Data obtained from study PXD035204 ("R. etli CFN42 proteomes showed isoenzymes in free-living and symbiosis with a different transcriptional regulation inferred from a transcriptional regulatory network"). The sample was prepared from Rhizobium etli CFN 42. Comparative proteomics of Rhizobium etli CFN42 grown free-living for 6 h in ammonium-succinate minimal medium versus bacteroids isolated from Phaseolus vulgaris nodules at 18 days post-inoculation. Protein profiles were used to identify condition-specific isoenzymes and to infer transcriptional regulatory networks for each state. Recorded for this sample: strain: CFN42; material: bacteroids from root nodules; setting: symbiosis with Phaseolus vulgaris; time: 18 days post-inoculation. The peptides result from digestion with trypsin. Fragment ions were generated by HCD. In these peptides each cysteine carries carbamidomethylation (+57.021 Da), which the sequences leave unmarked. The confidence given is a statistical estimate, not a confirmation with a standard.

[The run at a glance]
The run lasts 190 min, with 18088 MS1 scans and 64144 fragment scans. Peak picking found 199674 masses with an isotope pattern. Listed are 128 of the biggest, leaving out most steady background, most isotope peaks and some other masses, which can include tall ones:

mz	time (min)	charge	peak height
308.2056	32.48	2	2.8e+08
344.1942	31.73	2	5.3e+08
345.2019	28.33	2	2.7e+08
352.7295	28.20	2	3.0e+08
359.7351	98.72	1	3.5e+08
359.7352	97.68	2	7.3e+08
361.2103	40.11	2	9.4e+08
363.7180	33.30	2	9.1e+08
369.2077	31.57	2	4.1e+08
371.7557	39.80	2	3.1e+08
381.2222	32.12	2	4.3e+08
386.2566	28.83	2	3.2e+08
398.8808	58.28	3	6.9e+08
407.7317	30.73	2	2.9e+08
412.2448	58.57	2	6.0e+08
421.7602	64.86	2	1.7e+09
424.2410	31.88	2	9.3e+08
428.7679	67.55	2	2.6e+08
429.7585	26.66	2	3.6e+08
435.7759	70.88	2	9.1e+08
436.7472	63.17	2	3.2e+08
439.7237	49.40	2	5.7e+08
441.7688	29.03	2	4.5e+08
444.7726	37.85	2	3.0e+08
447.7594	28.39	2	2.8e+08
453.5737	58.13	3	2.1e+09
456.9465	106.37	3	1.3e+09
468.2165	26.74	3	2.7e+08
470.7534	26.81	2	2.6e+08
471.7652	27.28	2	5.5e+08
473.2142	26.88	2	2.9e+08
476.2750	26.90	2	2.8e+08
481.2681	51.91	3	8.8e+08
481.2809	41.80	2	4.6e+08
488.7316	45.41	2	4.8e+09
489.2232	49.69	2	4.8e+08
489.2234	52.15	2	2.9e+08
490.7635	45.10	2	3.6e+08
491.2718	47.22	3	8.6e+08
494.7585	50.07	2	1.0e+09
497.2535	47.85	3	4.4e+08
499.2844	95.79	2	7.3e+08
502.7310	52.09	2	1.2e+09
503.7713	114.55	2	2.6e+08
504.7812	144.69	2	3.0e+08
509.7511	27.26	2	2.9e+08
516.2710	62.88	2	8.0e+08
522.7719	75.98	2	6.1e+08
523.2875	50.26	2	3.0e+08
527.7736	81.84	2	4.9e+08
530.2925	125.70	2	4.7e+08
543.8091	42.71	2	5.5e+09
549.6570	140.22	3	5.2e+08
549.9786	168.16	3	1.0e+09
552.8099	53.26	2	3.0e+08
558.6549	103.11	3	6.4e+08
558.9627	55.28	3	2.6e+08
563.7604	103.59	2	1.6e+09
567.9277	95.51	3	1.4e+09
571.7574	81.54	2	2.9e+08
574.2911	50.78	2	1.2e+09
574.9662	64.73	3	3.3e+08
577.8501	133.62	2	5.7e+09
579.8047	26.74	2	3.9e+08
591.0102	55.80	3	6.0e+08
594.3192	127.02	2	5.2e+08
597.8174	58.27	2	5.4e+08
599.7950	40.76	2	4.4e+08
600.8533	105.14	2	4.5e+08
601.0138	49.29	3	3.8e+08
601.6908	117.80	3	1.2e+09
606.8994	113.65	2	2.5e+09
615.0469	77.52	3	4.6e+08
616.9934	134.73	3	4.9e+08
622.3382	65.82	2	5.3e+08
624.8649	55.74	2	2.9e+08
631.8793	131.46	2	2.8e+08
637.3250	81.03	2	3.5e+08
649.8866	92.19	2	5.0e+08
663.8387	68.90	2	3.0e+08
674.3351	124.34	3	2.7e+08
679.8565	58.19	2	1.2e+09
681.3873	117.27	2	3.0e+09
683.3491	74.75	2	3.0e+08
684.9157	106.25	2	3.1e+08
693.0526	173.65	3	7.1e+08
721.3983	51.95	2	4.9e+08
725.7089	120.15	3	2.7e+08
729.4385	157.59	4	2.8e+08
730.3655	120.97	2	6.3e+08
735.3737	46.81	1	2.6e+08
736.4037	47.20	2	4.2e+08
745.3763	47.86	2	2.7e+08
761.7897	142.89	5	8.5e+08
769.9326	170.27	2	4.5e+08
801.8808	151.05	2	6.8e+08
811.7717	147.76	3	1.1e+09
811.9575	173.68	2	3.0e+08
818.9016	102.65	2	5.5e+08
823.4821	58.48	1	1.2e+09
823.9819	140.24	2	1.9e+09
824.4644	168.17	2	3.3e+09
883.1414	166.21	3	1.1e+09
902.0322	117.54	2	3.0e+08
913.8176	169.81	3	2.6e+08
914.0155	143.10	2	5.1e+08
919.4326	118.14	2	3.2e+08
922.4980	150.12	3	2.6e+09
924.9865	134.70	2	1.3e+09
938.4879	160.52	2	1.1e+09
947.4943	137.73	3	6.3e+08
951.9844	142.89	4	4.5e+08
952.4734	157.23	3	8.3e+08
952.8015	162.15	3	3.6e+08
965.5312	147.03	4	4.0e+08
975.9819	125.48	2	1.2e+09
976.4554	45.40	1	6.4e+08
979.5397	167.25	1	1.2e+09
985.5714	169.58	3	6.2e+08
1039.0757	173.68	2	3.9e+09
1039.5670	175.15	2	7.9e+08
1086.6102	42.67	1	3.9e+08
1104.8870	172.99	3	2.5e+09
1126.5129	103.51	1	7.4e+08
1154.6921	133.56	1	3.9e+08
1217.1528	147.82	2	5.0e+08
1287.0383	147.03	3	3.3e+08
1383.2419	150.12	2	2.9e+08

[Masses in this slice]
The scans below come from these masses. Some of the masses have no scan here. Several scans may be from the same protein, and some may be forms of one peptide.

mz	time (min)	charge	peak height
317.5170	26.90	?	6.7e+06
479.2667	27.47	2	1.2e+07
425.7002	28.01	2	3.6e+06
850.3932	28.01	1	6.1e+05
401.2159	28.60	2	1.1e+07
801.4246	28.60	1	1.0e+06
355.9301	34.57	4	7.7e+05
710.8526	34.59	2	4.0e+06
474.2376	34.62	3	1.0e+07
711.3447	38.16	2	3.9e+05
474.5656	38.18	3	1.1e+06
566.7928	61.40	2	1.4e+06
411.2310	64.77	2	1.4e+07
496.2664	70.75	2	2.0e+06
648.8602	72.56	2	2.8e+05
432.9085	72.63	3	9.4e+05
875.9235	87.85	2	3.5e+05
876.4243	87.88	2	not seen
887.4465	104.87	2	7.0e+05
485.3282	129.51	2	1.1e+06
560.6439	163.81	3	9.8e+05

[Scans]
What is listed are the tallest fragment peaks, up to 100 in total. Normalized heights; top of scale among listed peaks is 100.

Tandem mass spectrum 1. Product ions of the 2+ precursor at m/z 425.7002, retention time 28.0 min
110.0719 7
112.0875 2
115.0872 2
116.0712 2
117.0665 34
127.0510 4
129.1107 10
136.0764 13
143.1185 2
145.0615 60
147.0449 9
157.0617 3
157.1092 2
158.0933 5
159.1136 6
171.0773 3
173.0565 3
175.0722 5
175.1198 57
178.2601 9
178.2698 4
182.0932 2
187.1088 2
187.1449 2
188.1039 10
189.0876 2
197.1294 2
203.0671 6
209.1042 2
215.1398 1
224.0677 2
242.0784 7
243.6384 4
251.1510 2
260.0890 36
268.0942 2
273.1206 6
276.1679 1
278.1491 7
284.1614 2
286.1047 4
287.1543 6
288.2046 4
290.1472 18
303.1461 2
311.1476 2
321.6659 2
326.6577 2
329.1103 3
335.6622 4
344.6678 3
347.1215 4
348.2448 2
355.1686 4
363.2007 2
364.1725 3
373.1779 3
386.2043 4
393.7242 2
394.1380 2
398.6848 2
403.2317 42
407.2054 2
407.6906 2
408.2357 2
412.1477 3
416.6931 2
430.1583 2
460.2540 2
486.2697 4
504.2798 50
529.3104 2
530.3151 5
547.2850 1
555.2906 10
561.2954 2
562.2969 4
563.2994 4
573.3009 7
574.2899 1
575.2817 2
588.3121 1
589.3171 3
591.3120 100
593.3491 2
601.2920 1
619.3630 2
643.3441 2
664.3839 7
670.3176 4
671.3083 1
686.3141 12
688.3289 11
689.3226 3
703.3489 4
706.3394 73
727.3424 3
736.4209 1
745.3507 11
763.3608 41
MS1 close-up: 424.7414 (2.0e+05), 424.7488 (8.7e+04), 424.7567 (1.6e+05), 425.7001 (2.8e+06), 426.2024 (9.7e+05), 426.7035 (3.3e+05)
Rank 1: SGDSTLDR, probability 99%
Interpreted peaks: y_1 at 175.1198; y_2 at 290.1472; y_3 at 403.2317; y_4 at 504.2798; y_5 at 591.3120; y_6 at 706.3394; y_7 at 763.3608; b_2 at 145.0615; b_3 at 260.0890; b_4 at 347.1215; y_1-H2O at 157.1092; y_1-NH3 at 158.0933; y_2-NH3 at 273.1206; y_3-NH3 at 386.2043; y_4-H2O at 486.2697; y_4-H2O(2+) at 243.6384; y_5-H2O at 573.3009; y_5-NH3 at 574.2899; y_5-H2O(2+) at 287.1543; y_6-H2O at 688.3289; y_6-H2O(2+) at 344.6678; y_7-H2O at 745.3507; y_7-H2O(2+) at 373.1779; b_2-H2O at 127.0510; b_3-H2O at 242.0784; b_4-H2O at 329.1103; b_5-H2O at 430.1583; a_2 at 117.0665; prec-H2O(2+) at 416.6931; int. ST-H2O at 171.0773; int. GD at 173.0565; int. DS-CO at 175.0722; int. TL-CO at 187.1449; int. ST at 189.0876; int. TL-H2O at 197.1294; int. DS at 203.0671; int. TL at 215.1398; imm R-NH3 at 112.0875

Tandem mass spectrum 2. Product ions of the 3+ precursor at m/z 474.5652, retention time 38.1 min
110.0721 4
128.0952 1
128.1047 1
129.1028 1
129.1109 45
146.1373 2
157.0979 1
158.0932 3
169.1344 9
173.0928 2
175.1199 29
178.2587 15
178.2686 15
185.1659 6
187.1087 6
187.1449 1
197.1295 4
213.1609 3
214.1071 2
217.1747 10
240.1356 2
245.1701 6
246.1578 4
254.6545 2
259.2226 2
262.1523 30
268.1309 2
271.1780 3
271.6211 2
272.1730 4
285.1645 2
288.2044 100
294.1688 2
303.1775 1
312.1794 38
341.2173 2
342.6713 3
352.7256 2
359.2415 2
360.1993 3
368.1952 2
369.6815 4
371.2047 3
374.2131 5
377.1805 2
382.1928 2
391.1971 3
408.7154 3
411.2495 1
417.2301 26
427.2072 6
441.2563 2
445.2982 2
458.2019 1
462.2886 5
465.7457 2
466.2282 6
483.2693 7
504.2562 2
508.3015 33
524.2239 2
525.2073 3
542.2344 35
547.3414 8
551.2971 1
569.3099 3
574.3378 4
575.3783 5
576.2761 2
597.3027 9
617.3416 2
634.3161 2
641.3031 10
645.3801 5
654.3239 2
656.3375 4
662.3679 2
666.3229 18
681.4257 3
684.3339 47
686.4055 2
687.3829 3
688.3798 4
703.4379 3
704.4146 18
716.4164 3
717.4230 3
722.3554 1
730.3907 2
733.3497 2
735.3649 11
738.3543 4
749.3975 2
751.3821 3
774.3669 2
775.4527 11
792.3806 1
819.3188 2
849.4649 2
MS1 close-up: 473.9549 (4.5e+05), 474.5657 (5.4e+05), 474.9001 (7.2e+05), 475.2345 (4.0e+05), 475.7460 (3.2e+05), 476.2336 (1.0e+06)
Rank 1: DVRPESPVN[Deamidated]DHR, probability 99%
Interpreted peaks: y_1 at 175.1199; y_2 at 312.1794; y_3 at 427.2072; y_3(2+) at 214.1071; y_4 at 542.2344; y_4(2+) at 271.6211; y_5 at 641.3031; y_6 at 738.3543; y_6(2+) at 369.6815; b_3 at 371.2047; b_5 at 597.3027; b_6 at 684.3339; b_6(2+) at 342.6713; b_7(2+) at 391.1971; y_1-NH3 at 158.0932; y_2-H2O at 294.1688; y_4-H2O at 524.2239; y_4-NH3 at 525.2073; b_6-H2O at 666.3229; b_7-H2O(2+) at 382.1928; a_2 at 187.1087; a_5 at 569.3099; a_6 at 656.3375; imm H at 110.0721

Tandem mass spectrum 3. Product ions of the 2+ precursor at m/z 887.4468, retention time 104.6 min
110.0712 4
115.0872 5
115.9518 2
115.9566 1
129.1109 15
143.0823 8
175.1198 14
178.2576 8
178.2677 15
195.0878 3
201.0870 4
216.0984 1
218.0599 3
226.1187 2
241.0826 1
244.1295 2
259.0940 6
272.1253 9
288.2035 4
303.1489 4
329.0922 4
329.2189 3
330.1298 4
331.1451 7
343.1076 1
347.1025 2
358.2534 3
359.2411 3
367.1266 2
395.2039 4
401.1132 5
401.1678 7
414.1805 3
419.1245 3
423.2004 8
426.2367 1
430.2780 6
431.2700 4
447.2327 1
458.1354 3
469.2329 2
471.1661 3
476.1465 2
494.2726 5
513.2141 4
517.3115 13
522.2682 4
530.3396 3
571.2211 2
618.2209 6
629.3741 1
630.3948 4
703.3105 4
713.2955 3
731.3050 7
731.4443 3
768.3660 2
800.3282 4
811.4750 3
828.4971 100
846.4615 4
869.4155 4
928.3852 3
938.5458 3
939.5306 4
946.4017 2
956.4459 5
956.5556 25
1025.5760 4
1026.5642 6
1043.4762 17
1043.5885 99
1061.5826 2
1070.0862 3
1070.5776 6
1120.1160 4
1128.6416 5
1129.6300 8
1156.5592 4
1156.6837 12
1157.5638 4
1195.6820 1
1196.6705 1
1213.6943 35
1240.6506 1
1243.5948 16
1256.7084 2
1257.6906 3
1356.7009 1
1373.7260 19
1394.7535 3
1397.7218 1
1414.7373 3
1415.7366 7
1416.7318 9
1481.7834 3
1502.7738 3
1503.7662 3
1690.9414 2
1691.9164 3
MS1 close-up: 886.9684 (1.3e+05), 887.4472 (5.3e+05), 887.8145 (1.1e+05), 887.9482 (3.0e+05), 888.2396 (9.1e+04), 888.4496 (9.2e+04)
Rank 1: AAEECGISQPTLSAAIR, probability 99%
Interpreted peaks: y_1 at 175.1198; y_2 at 288.2035; y_3 at 359.2411; y_4 at 430.2780; y_5 at 517.3115; y_6 at 630.3948; y_7 at 731.4443; y_8 at 828.4971; y_9 at 956.5556; y_10 at 1043.5885; y_11 at 1156.6837; y_12 at 1213.6943; y_13 at 1373.7260; y_14 at 1502.7738; b_2 at 143.0823; b_3 at 272.1253; b_4 at 401.1678; b_6 at 618.2209; b_7 at 731.3050; b_9 at 946.4017; y_8-NH3 at 811.4750; y_9-H2O at 938.5458; y_9-NH3 at 939.5306; y_10-H2O at 1025.5760; y_10-NH3 at 1026.5642; y_12-H2O at 1195.6820; y_12-NH3 at 1196.6705; y_13-NH3 at 1356.7009; b_7-H2O at 713.2955; b_8-H2O at 800.3282; b_9-H2O at 928.3852; a_2 at 115.0872; a_3 at 244.1295; a_7 at 703.3105; int. AE at 201.0870; int. SQ at 216.0984; int. CG at 218.0599; int. QP at 226.1187; int. EE-H2O at 241.0826; int. EE at 259.0940; int. ECG-H2O at 329.0922; int. AEE at 330.1298; int. CGI at 331.1451; int. ECG at 347.1025; int. EEC-H2O at 401.1132; int. EEC at 419.1245; int. ISQP at 426.2367; int. EECG at 476.1465; y_14 isotope at 1503.7662

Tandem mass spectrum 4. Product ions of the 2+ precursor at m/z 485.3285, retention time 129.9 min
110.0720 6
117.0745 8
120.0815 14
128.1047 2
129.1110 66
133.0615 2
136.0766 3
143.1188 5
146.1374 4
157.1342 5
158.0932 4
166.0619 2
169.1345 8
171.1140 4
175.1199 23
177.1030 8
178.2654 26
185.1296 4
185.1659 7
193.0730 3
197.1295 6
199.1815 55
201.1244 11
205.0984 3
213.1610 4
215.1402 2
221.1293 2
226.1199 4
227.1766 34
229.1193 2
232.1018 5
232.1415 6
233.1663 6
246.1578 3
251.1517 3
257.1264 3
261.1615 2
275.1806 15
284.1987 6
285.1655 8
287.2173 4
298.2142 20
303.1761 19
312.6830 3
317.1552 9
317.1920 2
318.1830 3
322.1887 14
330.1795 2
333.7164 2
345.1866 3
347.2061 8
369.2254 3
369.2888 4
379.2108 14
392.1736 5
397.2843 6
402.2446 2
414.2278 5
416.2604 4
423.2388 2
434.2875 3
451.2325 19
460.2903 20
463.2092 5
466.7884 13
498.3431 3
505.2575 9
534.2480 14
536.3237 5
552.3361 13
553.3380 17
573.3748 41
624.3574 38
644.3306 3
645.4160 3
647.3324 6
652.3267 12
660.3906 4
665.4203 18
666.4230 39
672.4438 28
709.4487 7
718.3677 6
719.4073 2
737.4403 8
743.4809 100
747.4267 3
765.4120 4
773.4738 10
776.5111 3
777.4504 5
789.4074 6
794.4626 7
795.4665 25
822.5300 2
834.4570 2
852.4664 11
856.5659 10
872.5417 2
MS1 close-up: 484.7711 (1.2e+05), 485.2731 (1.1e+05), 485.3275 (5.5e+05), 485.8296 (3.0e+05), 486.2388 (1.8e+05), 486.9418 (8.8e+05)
Rank 1: LLAVLLTAR, probability 99%
Interpreted peaks: y_1 at 175.1199; y_2 at 246.1578; y_3 at 347.2061; y_4 at 460.2903; y_5 at 573.3748; y_6 at 672.4438; y_7 at 743.4809; y_8 at 856.5659; b_2 at 227.1766; b_3 at 298.2142; b_4 at 397.2843; y_1-NH3 at 158.0932; y_3-NH3 at 330.1795; a_2 at 199.1815; a_4 at 369.2888; int. LAV at 284.1987
Likely also present: FTMGGAVAALACQR, 3+, precursor 484.91. Ions: y_3 at 463.2092; y_4 at 534.2480; y_5 at 647.3324; y_6 at 718.3677; y_7 at 789.4074

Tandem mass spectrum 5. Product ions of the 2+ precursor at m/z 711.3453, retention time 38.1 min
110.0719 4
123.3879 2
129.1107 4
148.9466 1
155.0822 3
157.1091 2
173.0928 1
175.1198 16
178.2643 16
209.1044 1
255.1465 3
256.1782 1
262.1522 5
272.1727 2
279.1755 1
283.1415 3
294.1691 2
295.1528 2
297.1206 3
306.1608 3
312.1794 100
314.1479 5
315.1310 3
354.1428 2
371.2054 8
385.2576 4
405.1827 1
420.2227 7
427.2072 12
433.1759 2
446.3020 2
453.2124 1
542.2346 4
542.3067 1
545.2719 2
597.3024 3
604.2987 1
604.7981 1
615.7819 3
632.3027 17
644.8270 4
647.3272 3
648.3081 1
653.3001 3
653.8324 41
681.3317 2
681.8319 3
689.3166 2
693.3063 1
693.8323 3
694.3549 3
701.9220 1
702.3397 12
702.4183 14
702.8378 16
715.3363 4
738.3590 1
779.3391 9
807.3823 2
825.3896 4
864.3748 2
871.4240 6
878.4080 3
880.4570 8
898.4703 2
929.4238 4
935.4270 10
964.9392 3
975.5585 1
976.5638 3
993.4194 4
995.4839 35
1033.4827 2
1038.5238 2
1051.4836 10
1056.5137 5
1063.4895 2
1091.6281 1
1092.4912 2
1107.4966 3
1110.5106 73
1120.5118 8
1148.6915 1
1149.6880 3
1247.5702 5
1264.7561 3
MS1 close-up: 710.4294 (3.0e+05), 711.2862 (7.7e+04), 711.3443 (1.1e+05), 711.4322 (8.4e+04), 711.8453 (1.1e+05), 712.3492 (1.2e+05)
Same neutral mass as scan 2, at another charge and at about the same time. Shared peaks include that scan's b_3, b_5, y_1, y_2, y_3, y_4 and y_6.
Rank 1: DVRPESPVN[Deamidated]DHR, probability 99%
Interpreted peaks: y_1 at 175.1198; y_2 at 312.1794; y_3 at 427.2072; y_4 at 542.2346; y_6 at 738.3590; y_7 at 825.3896; y_9 at 1051.4836; y_10(2+) at 604.2987; y_11(2+) at 653.8324; b_3 at 371.2054; b_5 at 597.3024; b_8 at 880.4570; b_9 at 995.4839; b_10 at 1110.5106; b_11 at 1247.5702; y_1-H2O at 157.1091; y_2-H2O at 294.1691; y_2-NH3 at 295.1528; y_7-H2O at 807.3823; y_9-H2O at 1033.4827; y_11-H2O(2+) at 644.8270; b_10-H2O at 1092.4912; b_11-NH3(2+) at 615.7819; prec-H2O(2+) at 702.3397; prec-NH3(2+) at 702.8378; int. VR at 256.1782; imm H at 110.0719; y_10(2+) isotope at 604.7981

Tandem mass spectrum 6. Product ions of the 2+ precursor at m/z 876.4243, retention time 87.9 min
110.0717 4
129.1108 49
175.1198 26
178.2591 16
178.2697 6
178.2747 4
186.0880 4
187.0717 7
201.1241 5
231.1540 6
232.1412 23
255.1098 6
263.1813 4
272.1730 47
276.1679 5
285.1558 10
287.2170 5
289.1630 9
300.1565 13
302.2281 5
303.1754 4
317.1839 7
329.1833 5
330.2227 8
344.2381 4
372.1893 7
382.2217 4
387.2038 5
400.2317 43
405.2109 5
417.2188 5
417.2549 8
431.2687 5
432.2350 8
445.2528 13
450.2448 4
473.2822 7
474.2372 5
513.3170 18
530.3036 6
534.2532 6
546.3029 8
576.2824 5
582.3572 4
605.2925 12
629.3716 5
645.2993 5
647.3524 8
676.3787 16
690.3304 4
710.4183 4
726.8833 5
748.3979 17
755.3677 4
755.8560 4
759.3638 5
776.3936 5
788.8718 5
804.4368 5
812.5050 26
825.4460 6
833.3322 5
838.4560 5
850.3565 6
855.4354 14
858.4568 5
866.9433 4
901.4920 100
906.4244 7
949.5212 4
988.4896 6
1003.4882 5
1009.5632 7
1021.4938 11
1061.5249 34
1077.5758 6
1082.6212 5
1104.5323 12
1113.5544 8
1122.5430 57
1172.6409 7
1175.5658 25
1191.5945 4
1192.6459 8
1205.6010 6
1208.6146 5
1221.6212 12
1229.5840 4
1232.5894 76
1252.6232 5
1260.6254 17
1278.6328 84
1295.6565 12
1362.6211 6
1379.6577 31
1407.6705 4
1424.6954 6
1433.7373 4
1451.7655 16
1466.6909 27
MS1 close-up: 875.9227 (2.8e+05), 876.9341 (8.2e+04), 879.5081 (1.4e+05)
Rank 1: VGQSFGNCPQYIQPR as its M+1 isotope, probability 99%
Interpreted peaks: y_1 at 175.1198; y_2 at 272.1730; y_3 at 400.2317; y_4 at 513.3170; y_5 at 676.3787; y_6 at 804.4368; y_7 at 901.4920; y_8 at 1061.5249; y_9 at 1175.5658; y_10 at 1232.5894; y_11 at 1379.6577; y_12 at 1466.6909; b_3 at 285.1558; b_4 at 372.1893; b_6 at 576.2824; b_7 at 690.3304; b_8 at 850.3565; y_3-H2O at 382.2217; y_11-NH3 at 1362.6211; y_13-H2O(2+) at 788.8718; b_8-NH3 at 833.3322

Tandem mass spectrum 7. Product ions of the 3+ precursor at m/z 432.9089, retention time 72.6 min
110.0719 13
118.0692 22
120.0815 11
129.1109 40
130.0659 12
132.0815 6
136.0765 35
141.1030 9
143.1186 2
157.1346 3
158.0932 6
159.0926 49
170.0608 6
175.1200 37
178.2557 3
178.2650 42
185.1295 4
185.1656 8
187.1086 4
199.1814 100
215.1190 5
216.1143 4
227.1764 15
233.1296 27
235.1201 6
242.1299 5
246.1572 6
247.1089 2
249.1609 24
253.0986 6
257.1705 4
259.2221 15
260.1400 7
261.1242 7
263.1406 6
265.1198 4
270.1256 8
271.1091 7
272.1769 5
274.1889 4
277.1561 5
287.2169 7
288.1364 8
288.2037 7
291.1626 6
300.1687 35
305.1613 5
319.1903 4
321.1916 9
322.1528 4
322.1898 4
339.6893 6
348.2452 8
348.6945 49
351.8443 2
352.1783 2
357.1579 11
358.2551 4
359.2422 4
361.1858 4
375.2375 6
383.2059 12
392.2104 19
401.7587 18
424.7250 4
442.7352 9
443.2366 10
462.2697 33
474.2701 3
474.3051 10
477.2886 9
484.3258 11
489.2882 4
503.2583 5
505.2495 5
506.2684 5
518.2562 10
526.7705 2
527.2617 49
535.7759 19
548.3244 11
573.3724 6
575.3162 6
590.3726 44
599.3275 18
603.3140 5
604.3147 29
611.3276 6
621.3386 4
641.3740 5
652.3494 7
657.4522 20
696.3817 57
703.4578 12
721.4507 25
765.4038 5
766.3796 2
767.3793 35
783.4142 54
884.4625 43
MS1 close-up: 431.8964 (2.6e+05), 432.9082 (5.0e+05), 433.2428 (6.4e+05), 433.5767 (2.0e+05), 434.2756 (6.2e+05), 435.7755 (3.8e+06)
Rank 1: LIWTSPHSVTR, probability 99%
Interpreted peaks: y_1 at 175.1200; y_3 at 375.2375; y_4 at 462.2697; y_5 at 599.3275; y_5(2+) at 300.1687; y_6 at 696.3817; y_6(2+) at 348.6945; y_7 at 783.4142; y_7(2+) at 392.2104; y_8 at 884.4625; y_8(2+) at 442.7352; y_9(2+) at 535.7759; b_2 at 227.1764; y_1-NH3 at 158.0932; y_5-H2O(2+) at 291.1626; y_6-H2O(2+) at 339.6893; y_7-H2O at 765.4038; y_7-H2O(2+) at 383.2059; y_9-H2O(2+) at 526.7705; y_9-NH3(2+) at 527.2617; a_2 at 199.1814; int. SV at 187.1086; int. PH at 235.1201; int. WT-CO at 260.1400; int. WT-H2O at 270.1256; int. WT at 288.1364; int. SPH at 322.1528; imm H at 110.0719; imm W at 159.0926; y_8(2+) isotope at 443.2366

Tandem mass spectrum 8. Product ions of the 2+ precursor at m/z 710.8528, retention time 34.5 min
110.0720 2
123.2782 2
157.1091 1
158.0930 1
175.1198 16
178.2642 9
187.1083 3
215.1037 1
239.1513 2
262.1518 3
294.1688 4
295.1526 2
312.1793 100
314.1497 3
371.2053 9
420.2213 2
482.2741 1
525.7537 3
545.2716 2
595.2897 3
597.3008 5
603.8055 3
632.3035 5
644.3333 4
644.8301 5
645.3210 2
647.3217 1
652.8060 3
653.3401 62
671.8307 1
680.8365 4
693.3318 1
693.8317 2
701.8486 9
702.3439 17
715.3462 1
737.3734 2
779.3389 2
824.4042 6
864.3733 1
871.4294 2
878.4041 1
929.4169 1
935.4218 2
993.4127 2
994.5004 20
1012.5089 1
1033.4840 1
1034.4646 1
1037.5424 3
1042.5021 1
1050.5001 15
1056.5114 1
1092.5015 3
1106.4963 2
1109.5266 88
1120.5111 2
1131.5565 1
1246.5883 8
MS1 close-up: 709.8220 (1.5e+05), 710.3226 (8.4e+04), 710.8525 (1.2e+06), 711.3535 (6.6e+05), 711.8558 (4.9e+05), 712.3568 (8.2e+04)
Relative to scan 2, this peptide measures about 0.98 Da lighter. Shared peaks include scan 2's b_3, b_5, y_1 and y_2. Shifted by that mass: that scan's y_6 to 737.3734.
Rank 1: DVRPESPVNDHR, probability 99%
Interpreted peaks: y_1 at 175.1198; y_2 at 312.1793; y_6 at 737.3734; y_7 at 824.4042; y_9 at 1050.5001; y_9(2+) at 525.7537; y_10(2+) at 603.8055; y_11(2+) at 653.3401; b_2 at 215.1037; b_3 at 371.2053; b_5 at 597.3008; b_9 at 994.5004; b_10 at 1109.5266; b_11 at 1246.5883; y_1-H2O at 157.1091; y_1-NH3 at 158.0930; y_2-H2O at 294.1688; y_2-NH3 at 295.1526; y_9-NH3 at 1033.4840; y_10-NH3(2+) at 595.2897; y_11-H2O(2+) at 644.3333; y_11-NH3(2+) at 644.8301; b_10-NH3 at 1092.5015; a_2 at 187.1083; prec-H2O(2+) at 701.8486; prec-NH3(2+) at 702.3439; int. VRPE at 482.2741; imm H at 110.0720

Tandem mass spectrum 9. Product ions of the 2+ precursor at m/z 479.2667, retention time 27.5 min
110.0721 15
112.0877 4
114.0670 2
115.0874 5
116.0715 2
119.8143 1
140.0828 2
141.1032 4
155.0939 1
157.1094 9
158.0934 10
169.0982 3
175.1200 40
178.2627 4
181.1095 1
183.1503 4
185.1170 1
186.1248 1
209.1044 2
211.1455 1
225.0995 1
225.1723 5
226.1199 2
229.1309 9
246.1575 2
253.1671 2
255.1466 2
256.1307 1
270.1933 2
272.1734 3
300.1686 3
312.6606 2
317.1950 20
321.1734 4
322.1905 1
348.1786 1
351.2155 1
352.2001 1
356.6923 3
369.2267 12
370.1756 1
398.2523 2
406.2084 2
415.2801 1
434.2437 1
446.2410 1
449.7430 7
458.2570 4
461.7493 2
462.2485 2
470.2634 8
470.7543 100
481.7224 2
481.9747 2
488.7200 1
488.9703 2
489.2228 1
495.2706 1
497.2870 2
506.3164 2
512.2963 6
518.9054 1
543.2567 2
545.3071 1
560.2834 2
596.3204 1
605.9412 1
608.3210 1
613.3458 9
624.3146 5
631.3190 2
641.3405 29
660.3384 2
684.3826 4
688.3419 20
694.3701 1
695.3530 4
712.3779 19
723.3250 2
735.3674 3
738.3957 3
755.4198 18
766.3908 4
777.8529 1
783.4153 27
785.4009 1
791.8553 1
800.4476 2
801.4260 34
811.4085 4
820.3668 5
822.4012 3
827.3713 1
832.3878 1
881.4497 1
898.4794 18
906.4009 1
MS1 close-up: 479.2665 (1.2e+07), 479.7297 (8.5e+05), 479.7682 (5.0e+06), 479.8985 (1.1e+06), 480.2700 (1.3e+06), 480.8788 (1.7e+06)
Rank 1: RLGANEAAR, probability 99%
Interpreted peaks: y_1 at 175.1200; y_2 at 246.1575; y_3 at 317.1950; y_4 at 446.2410; y_5 at 560.2834; y_6 at 631.3190; y_7 at 688.3419; y_8 at 801.4260; b_2 at 270.1933; b_4 at 398.2523; b_5 at 512.2963; b_6 at 641.3405; b_6(2+) at 321.1734; b_7 at 712.3779; b_7(2+) at 356.6923; b_8 at 783.4153; y_1-H2O at 157.1094; y_1-NH3 at 158.0934; y_2-NH3 at 229.1309; y_3-NH3 at 300.1686; y_5-NH3 at 543.2567; b_2-NH3 at 253.1671; b_5-NH3 at 495.2706; b_6-NH3 at 624.3146; b_6-NH3(2+) at 312.6606; b_7-H2O at 694.3701; b_7-NH3 at 695.3530; b_7-NH3(2+) at 348.1786; b_8-NH3 at 766.3908; a_6 at 613.3458; a_7 at 684.3826; a_8 at 755.4198; prec-H2O(2+) at 470.2634; prec-NH3(2+) at 470.7543; imm R-NH3 at 112.0877

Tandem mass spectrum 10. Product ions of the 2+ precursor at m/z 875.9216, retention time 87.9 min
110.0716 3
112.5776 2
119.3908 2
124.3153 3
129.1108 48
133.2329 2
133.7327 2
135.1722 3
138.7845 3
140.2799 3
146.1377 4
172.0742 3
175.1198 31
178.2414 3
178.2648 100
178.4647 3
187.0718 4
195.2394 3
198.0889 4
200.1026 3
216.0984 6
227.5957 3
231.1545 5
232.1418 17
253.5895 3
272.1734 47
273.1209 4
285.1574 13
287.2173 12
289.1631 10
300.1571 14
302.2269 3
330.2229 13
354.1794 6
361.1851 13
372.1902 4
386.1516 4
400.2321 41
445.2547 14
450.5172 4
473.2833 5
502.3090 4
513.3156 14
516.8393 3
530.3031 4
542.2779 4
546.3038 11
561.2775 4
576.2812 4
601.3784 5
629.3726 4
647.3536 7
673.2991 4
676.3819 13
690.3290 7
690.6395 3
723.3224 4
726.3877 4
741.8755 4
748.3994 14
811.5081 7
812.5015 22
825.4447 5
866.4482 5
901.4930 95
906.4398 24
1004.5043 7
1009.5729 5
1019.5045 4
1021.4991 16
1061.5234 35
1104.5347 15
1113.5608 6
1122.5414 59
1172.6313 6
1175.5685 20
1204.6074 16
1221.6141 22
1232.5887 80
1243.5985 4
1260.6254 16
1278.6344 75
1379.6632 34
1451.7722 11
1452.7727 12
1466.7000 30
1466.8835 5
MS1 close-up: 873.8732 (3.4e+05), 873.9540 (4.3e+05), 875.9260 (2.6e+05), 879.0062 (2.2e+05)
Rank 1: VGQSFGNCPQYIQPR, probability 99%
Interpreted peaks: y_1 at 175.1198; y_2 at 272.1734; y_3 at 400.2321; y_4 at 513.3156; y_5 at 676.3819; y_7 at 901.4930; y_8 at 1061.5234; y_9 at 1175.5685; y_10 at 1232.5887; y_11 at 1379.6632; y_12 at 1466.7000; b_3 at 285.1574; b_4 at 372.1902; b_6 at 576.2812; b_7 at 690.3290; b_4-H2O at 354.1794; b_7-NH3 at 673.2991; int. GQS at 273.1209; int. CPQ at 386.1516

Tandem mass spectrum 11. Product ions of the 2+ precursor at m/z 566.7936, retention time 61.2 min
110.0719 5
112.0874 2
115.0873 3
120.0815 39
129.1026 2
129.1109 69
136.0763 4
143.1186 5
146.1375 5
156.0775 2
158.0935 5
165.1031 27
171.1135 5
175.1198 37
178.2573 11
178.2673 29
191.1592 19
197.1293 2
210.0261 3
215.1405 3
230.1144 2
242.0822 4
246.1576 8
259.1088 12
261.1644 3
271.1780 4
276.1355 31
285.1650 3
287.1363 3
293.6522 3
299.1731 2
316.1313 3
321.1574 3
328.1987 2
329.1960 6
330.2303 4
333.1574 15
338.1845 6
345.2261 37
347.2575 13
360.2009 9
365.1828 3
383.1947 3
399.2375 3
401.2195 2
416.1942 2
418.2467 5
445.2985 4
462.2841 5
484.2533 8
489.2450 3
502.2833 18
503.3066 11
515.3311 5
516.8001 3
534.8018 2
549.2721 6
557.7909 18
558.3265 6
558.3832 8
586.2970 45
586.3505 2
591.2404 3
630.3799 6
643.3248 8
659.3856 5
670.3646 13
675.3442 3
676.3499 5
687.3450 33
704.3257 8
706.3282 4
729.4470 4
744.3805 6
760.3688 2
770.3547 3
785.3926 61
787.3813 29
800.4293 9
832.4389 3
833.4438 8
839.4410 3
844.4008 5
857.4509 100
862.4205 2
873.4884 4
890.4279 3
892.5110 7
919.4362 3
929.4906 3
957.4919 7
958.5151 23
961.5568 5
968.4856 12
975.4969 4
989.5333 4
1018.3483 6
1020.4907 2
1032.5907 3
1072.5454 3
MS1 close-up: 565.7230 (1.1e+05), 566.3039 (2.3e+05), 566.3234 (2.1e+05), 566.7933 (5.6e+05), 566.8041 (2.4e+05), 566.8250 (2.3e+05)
Rank 1: FQGLTPEGQR, probability 99%
Interpreted peaks: y_1 at 175.1198; y_3 at 360.2009; y_4 at 489.2450; y_5 at 586.2970; y_5(2+) at 293.6522; y_6 at 687.3450; y_7 at 800.4293; y_8 at 857.4509; b_2 at 276.1355; b_3 at 333.1574; y_1-NH3 at 158.0935; y_8-H2O at 839.4410; y_9-NH3 at 968.4856; y_9-H2O(2+) at 484.2533; b_2-NH3 at 259.1088; b_3-NH3 at 316.1313; prec-H2O(2+) at 557.7909; int. QGL at 299.1731; imm R-NH3 at 112.0874; imm F at 120.0815
Likely also present: RIECLDGLR, 2+, precursor 566.30. Ions: y_3 at 345.2261; b_3 at 399.2375; b_6 at 787.3813; b_7 at 844.4008; b_8 at 957.4919; y_8 at 975.4969

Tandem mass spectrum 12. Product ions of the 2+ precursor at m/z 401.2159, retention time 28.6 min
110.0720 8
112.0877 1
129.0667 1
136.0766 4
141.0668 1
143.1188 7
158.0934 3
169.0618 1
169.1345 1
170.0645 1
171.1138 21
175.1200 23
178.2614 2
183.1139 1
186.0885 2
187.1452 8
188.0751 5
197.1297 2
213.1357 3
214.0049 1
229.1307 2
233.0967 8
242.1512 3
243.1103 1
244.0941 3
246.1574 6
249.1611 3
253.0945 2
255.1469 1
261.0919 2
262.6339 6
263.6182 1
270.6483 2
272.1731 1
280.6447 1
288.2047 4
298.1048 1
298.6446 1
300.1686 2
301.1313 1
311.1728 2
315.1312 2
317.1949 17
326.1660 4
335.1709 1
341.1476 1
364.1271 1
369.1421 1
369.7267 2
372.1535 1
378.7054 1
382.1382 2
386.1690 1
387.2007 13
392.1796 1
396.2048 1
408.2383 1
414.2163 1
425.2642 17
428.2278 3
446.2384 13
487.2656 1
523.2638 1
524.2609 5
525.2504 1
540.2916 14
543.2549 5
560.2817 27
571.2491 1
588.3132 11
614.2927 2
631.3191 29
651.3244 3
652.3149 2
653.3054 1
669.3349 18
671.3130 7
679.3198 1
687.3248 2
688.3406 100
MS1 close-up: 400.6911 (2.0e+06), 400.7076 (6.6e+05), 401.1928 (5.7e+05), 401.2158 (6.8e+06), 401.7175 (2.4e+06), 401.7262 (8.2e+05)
Against scan 9, this peptide measures about 156.10 Da lighter. Recurring here: scan 9's y_1, y_2, y_3, y_4, y_5, y_6 and y_7. Shifted by that mass: that scan's b_4 to 242.1512 (b_3 here).
Rank 1: LGANEAAR, probability 99%
Interpreted peaks: y_1 at 175.1200; y_2 at 246.1574; y_3 at 317.1949; y_4 at 446.2384; y_5 at 560.2817; y_5(2+) at 280.6447; y_6 at 631.3191; y_7 at 688.3406; b_2 at 171.1138; b_3 at 242.1512; y_1-NH3 at 158.0934; y_2-NH3 at 229.1307; y_3-NH3 at 300.1686; y_4-H2O at 428.2278; y_5-NH3 at 543.2549; y_6-NH3 at 614.2927; y_7-NH3 at 671.3130; a_2 at 143.1188; int. GA at 129.0667; int. AN at 186.0885; int. GAN at 243.1103; int. NE at 244.0941; int. ANE at 315.1312; int. GANE at 372.1535; int. ANEA at 386.1690; imm R-NH3 at 112.0877

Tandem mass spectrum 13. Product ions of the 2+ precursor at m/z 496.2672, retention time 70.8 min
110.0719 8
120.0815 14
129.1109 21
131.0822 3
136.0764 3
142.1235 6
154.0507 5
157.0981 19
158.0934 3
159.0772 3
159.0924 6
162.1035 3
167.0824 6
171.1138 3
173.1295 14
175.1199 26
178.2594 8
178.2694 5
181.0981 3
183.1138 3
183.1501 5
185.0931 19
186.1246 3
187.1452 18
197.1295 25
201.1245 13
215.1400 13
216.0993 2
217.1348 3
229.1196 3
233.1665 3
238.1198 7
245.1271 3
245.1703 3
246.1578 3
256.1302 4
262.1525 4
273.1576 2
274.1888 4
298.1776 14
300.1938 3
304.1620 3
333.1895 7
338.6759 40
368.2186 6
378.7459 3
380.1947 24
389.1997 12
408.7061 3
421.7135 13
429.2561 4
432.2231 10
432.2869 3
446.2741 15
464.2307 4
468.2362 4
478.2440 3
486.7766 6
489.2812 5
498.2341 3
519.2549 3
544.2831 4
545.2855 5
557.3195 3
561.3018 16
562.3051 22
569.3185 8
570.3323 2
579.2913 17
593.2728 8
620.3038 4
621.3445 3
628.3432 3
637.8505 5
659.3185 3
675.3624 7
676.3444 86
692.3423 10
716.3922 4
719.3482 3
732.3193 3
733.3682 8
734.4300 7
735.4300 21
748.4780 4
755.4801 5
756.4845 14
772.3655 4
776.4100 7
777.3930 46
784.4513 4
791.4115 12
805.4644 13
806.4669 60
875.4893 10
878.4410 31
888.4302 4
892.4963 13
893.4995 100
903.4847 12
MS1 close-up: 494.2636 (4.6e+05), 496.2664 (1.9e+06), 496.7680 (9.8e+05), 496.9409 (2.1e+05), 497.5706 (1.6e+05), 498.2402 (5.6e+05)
Rank 1: ITTPFQER, probability 99%
Interpreted peaks: y_1 at 175.1199; y_2 at 304.1620; y_3 at 432.2231; y_4 at 579.2913; y_5 at 676.3444; y_5(2+) at 338.6759; y_6 at 777.3930; y_6(2+) at 389.1997; y_7 at 878.4410; b_2 at 215.1400; y_1-NH3 at 158.0934; y_5-NH3 at 659.3185; y_6-H2O(2+) at 380.1947; b_2-H2O at 197.1295; b_3-H2O at 298.1776; a_2 at 187.1452; imm F at 120.0815

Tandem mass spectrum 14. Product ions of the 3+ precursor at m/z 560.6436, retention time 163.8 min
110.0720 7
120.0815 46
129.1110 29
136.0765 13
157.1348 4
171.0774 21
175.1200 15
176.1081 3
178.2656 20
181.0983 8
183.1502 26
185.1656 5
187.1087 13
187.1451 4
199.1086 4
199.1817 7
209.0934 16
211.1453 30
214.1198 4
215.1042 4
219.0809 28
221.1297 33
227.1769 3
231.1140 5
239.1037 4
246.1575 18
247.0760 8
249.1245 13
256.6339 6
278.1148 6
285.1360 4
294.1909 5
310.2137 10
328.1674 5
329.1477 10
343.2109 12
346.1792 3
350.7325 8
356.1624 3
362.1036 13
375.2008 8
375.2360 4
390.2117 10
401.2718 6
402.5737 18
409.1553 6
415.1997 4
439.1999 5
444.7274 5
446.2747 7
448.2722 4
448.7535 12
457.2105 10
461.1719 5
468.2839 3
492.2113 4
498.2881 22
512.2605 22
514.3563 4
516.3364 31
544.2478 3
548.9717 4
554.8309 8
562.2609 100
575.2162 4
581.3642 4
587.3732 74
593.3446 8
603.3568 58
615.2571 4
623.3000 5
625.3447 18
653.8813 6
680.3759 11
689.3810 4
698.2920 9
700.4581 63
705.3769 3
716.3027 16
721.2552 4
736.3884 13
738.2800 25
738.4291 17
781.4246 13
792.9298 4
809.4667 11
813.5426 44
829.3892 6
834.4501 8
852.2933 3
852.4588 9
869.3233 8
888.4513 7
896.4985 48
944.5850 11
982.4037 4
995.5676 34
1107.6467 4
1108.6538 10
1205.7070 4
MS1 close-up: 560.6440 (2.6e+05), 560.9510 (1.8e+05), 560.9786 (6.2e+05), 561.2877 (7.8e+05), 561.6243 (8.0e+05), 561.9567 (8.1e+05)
Rank 1: EPFTPLVSALLHEAR, probability 99%
Interpreted peaks: y_1 at 175.1200; y_2 at 246.1575; y_3 at 375.2008; y_4 at 512.2605; y_4(2+) at 256.6339; y_5 at 625.3447; y_6 at 738.4291; y_7 at 809.4667; y_8 at 896.4985; y_8(2+) at 448.7535; y_9 at 995.5676; y_9(2+) at 498.2881; y_10 at 1108.6538; y_10(2+) at 554.8309; y_11 at 1205.7070; y_11(2+) at 603.3568; y_12(2+) at 653.8813; b_2-H2O at 209.0934; b_3-H2O at 356.1624; b_4-H2O at 457.2105; a_2 at 199.1086; a_3 at 346.1792; int. PLV at 310.2137; int. PLVSA at 468.2839; imm H at 110.0720; imm F at 120.0815
Likely also present: HFAGSDTLATSFALSR, 3+, precursor 560.95. Ions: b_2 at 285.1360; y_3 at 375.2360; y_4 at 446.2747; y_5 at 593.3446; b_6 at 615.2571; y_6 at 680.3759; b_7 at 716.3027; y_7 at 781.4246; b_8 at 829.3892; y_8 at 852.4588

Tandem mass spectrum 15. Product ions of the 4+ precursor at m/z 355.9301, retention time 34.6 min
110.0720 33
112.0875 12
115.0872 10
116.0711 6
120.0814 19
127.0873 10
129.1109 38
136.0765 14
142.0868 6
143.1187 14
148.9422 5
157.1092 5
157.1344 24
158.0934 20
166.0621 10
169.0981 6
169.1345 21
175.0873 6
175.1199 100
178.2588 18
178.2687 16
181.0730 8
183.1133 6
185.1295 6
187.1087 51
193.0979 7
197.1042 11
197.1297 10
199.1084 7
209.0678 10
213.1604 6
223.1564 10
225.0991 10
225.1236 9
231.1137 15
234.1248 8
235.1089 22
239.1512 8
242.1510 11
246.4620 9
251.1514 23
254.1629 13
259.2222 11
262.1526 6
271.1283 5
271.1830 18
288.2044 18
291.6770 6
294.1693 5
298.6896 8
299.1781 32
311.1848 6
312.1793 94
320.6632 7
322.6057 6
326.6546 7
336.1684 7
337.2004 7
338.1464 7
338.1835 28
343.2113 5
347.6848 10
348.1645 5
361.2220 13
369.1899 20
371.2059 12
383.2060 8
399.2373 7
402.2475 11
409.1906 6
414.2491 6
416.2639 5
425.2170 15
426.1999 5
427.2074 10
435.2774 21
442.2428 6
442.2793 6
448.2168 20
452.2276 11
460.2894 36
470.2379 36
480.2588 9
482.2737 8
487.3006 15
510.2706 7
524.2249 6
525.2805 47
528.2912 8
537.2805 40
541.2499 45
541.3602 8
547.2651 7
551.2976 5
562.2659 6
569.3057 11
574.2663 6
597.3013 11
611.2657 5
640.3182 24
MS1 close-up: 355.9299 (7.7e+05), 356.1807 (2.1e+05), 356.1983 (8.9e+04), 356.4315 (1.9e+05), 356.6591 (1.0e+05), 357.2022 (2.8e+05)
Same neutral mass as scan 8, at another charge and at about the same time. The peaks in common include scan 8's b_3, b_5, y_1 and y_2.
Rank 1: DVRPESPVNDHR, probability 99%
Interpreted peaks: y_1 at 175.1199; y_2 at 312.1793; y_3 at 427.2074; y_4 at 541.2499; y_4(2+) at 271.1283; y_5 at 640.3182; y_5(2+) at 320.6632; y_6(2+) at 369.1899; y_6(3+) at 246.4620; b_3 at 371.2059; b_5 at 597.3013; y_1-H2O at 157.1092; y_1-NH3 at 158.0934; y_2-H2O at 294.1693; y_4-NH3 at 524.2249; a_2 at 187.1087; a_3 at 343.2113; a_5 at 569.3057; int. RPE at 383.2060; int. PVND at 426.1999; int. RPES at 470.2379; int. VRPE at 482.2737; imm H at 110.0720; imm R-NH3 at 112.0875

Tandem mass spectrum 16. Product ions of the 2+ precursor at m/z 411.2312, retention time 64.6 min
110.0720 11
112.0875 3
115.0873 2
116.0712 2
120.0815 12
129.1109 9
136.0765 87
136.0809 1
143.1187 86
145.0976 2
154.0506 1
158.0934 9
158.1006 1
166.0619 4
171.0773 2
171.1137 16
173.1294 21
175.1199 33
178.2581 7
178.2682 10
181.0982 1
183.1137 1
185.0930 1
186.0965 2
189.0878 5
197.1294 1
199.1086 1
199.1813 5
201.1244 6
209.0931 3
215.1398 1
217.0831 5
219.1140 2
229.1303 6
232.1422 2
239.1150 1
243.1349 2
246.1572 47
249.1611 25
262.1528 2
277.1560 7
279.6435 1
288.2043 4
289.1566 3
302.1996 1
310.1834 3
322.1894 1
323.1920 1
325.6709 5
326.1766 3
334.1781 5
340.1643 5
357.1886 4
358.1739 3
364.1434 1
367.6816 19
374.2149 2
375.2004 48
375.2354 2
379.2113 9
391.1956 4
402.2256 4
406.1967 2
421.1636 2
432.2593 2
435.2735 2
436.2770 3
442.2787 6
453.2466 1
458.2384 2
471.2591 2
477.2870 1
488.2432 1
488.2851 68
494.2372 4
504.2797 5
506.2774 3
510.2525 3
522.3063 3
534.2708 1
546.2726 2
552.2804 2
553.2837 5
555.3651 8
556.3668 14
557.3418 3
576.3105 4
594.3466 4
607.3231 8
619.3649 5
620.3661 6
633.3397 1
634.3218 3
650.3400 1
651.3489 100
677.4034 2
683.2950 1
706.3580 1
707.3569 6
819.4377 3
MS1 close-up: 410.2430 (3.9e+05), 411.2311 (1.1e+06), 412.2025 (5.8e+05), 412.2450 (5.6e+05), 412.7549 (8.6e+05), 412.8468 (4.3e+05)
Rank 1: GLYLEAR, probability 98%
Interpreted peaks: y_1 at 175.1199; y_2 at 246.1572; y_3 at 375.2004; y_4 at 488.2851; y_5 at 651.3489; y_5(2+) at 326.1766; b_2 at 171.1137; b_3 at 334.1781; b_5 at 576.3105; y_1-NH3 at 158.0934; y_2-NH3 at 229.1303; y_3-H2O at 357.1886; y_3-NH3 at 358.1739; y_4-NH3 at 471.2591; y_5-H2O at 633.3397; y_5-NH3 at 634.3218; a_2 at 143.1187; prec-H2O(2+) at 402.2256; int. LE-CO at 215.1398; int. LE at 243.1349; int. LY-CO at 249.1611; int. LY at 277.1560; int. YLE at 406.1967; imm R-NH3 at 112.0875; imm Y at 136.0765

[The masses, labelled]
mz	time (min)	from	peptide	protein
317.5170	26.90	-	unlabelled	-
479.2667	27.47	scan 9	RLGANEAAR	Hypothetical conserved protein (Q2K3D3)
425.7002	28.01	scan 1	SGDSTLDR	Hypothetical conserved protein (Q2K3D3)
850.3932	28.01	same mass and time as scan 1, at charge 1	SGDSTLDR	Hypothetical conserved protein (Q2K3D3)
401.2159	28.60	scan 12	LGANEAAR	Hypothetical conserved protein (Q2K3D3)
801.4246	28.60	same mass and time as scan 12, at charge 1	LGANEAAR	Hypothetical conserved protein (Q2K3D3)
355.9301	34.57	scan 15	DVRPESPVNDHR	Hypothetical conserved protein (Q2K3D3)
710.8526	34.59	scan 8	DVRPESPVNDHR	Hypothetical conserved protein (Q2K3D3)
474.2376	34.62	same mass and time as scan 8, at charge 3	DVRPESPVNDHR	Hypothetical conserved protein (Q2K3D3)
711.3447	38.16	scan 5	DVRPESPVN[Deamidated]DHR	Hypothetical conserved protein (Q2K3D3)
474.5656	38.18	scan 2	DVRPESPVN[Deamidated]DHR	Hypothetical conserved protein (Q2K3D3)
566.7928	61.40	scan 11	FQGLTPEGQR	HTH-type transcriptional regulator TtuA (Q2K3I0)
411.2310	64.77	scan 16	GLYLEAR	Hypothetical conserved protein (Q2K3D3)
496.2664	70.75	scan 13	ITTPFQER	HTH-type transcriptional regulator TtuA (Q2K3I0)
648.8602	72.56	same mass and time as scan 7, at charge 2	LIWTSPHSVTR	Hypothetical conserved protein (Q2K3D3)
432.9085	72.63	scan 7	LIWTSPHSVTR	Hypothetical conserved protein (Q2K3D3)
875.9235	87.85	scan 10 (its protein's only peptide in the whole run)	VGQSFGNCPQYIQPR	Pyridoxine 5`-phosphate oxidase protein (Q2KAQ2) (rests on one peptide)
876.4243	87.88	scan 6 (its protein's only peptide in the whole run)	VGQSFGNCPQYIQPR as its M+1 isotope	Pyridoxine 5`-phosphate oxidase protein (Q2KAQ2) (rests on one peptide)
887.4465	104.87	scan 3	AAEECGISQPTLSAAIR	HTH-type transcriptional regulator TtuA (Q2K3I0)
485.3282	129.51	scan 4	LLAVLLTAR	Hypothetical conserved protein (Q2K3D3)
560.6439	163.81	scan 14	EPFTPLVSALLHEAR	HTH-type transcriptional regulator TtuA (Q2K3I0)

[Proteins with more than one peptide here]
- Scans 1, 2, 4, 5, 7, 8, 9, 12, 15 and 16: 7 peptides of Hypothetical conserved protein (RHE_CH03907, Q2K3D3). These scans cover residues 64-74, 159-174, 228-236, 307-314 and 455-466 of its 535 residues.
- Scans 3, 11, 13 and 14: 4 peptides of HTH-type transcriptional regulator TtuA (RHE_CH03860, Q2K3I0). These scans cover residues 20-36, 53-62, 107-114 and 275-289 of its 297 residues.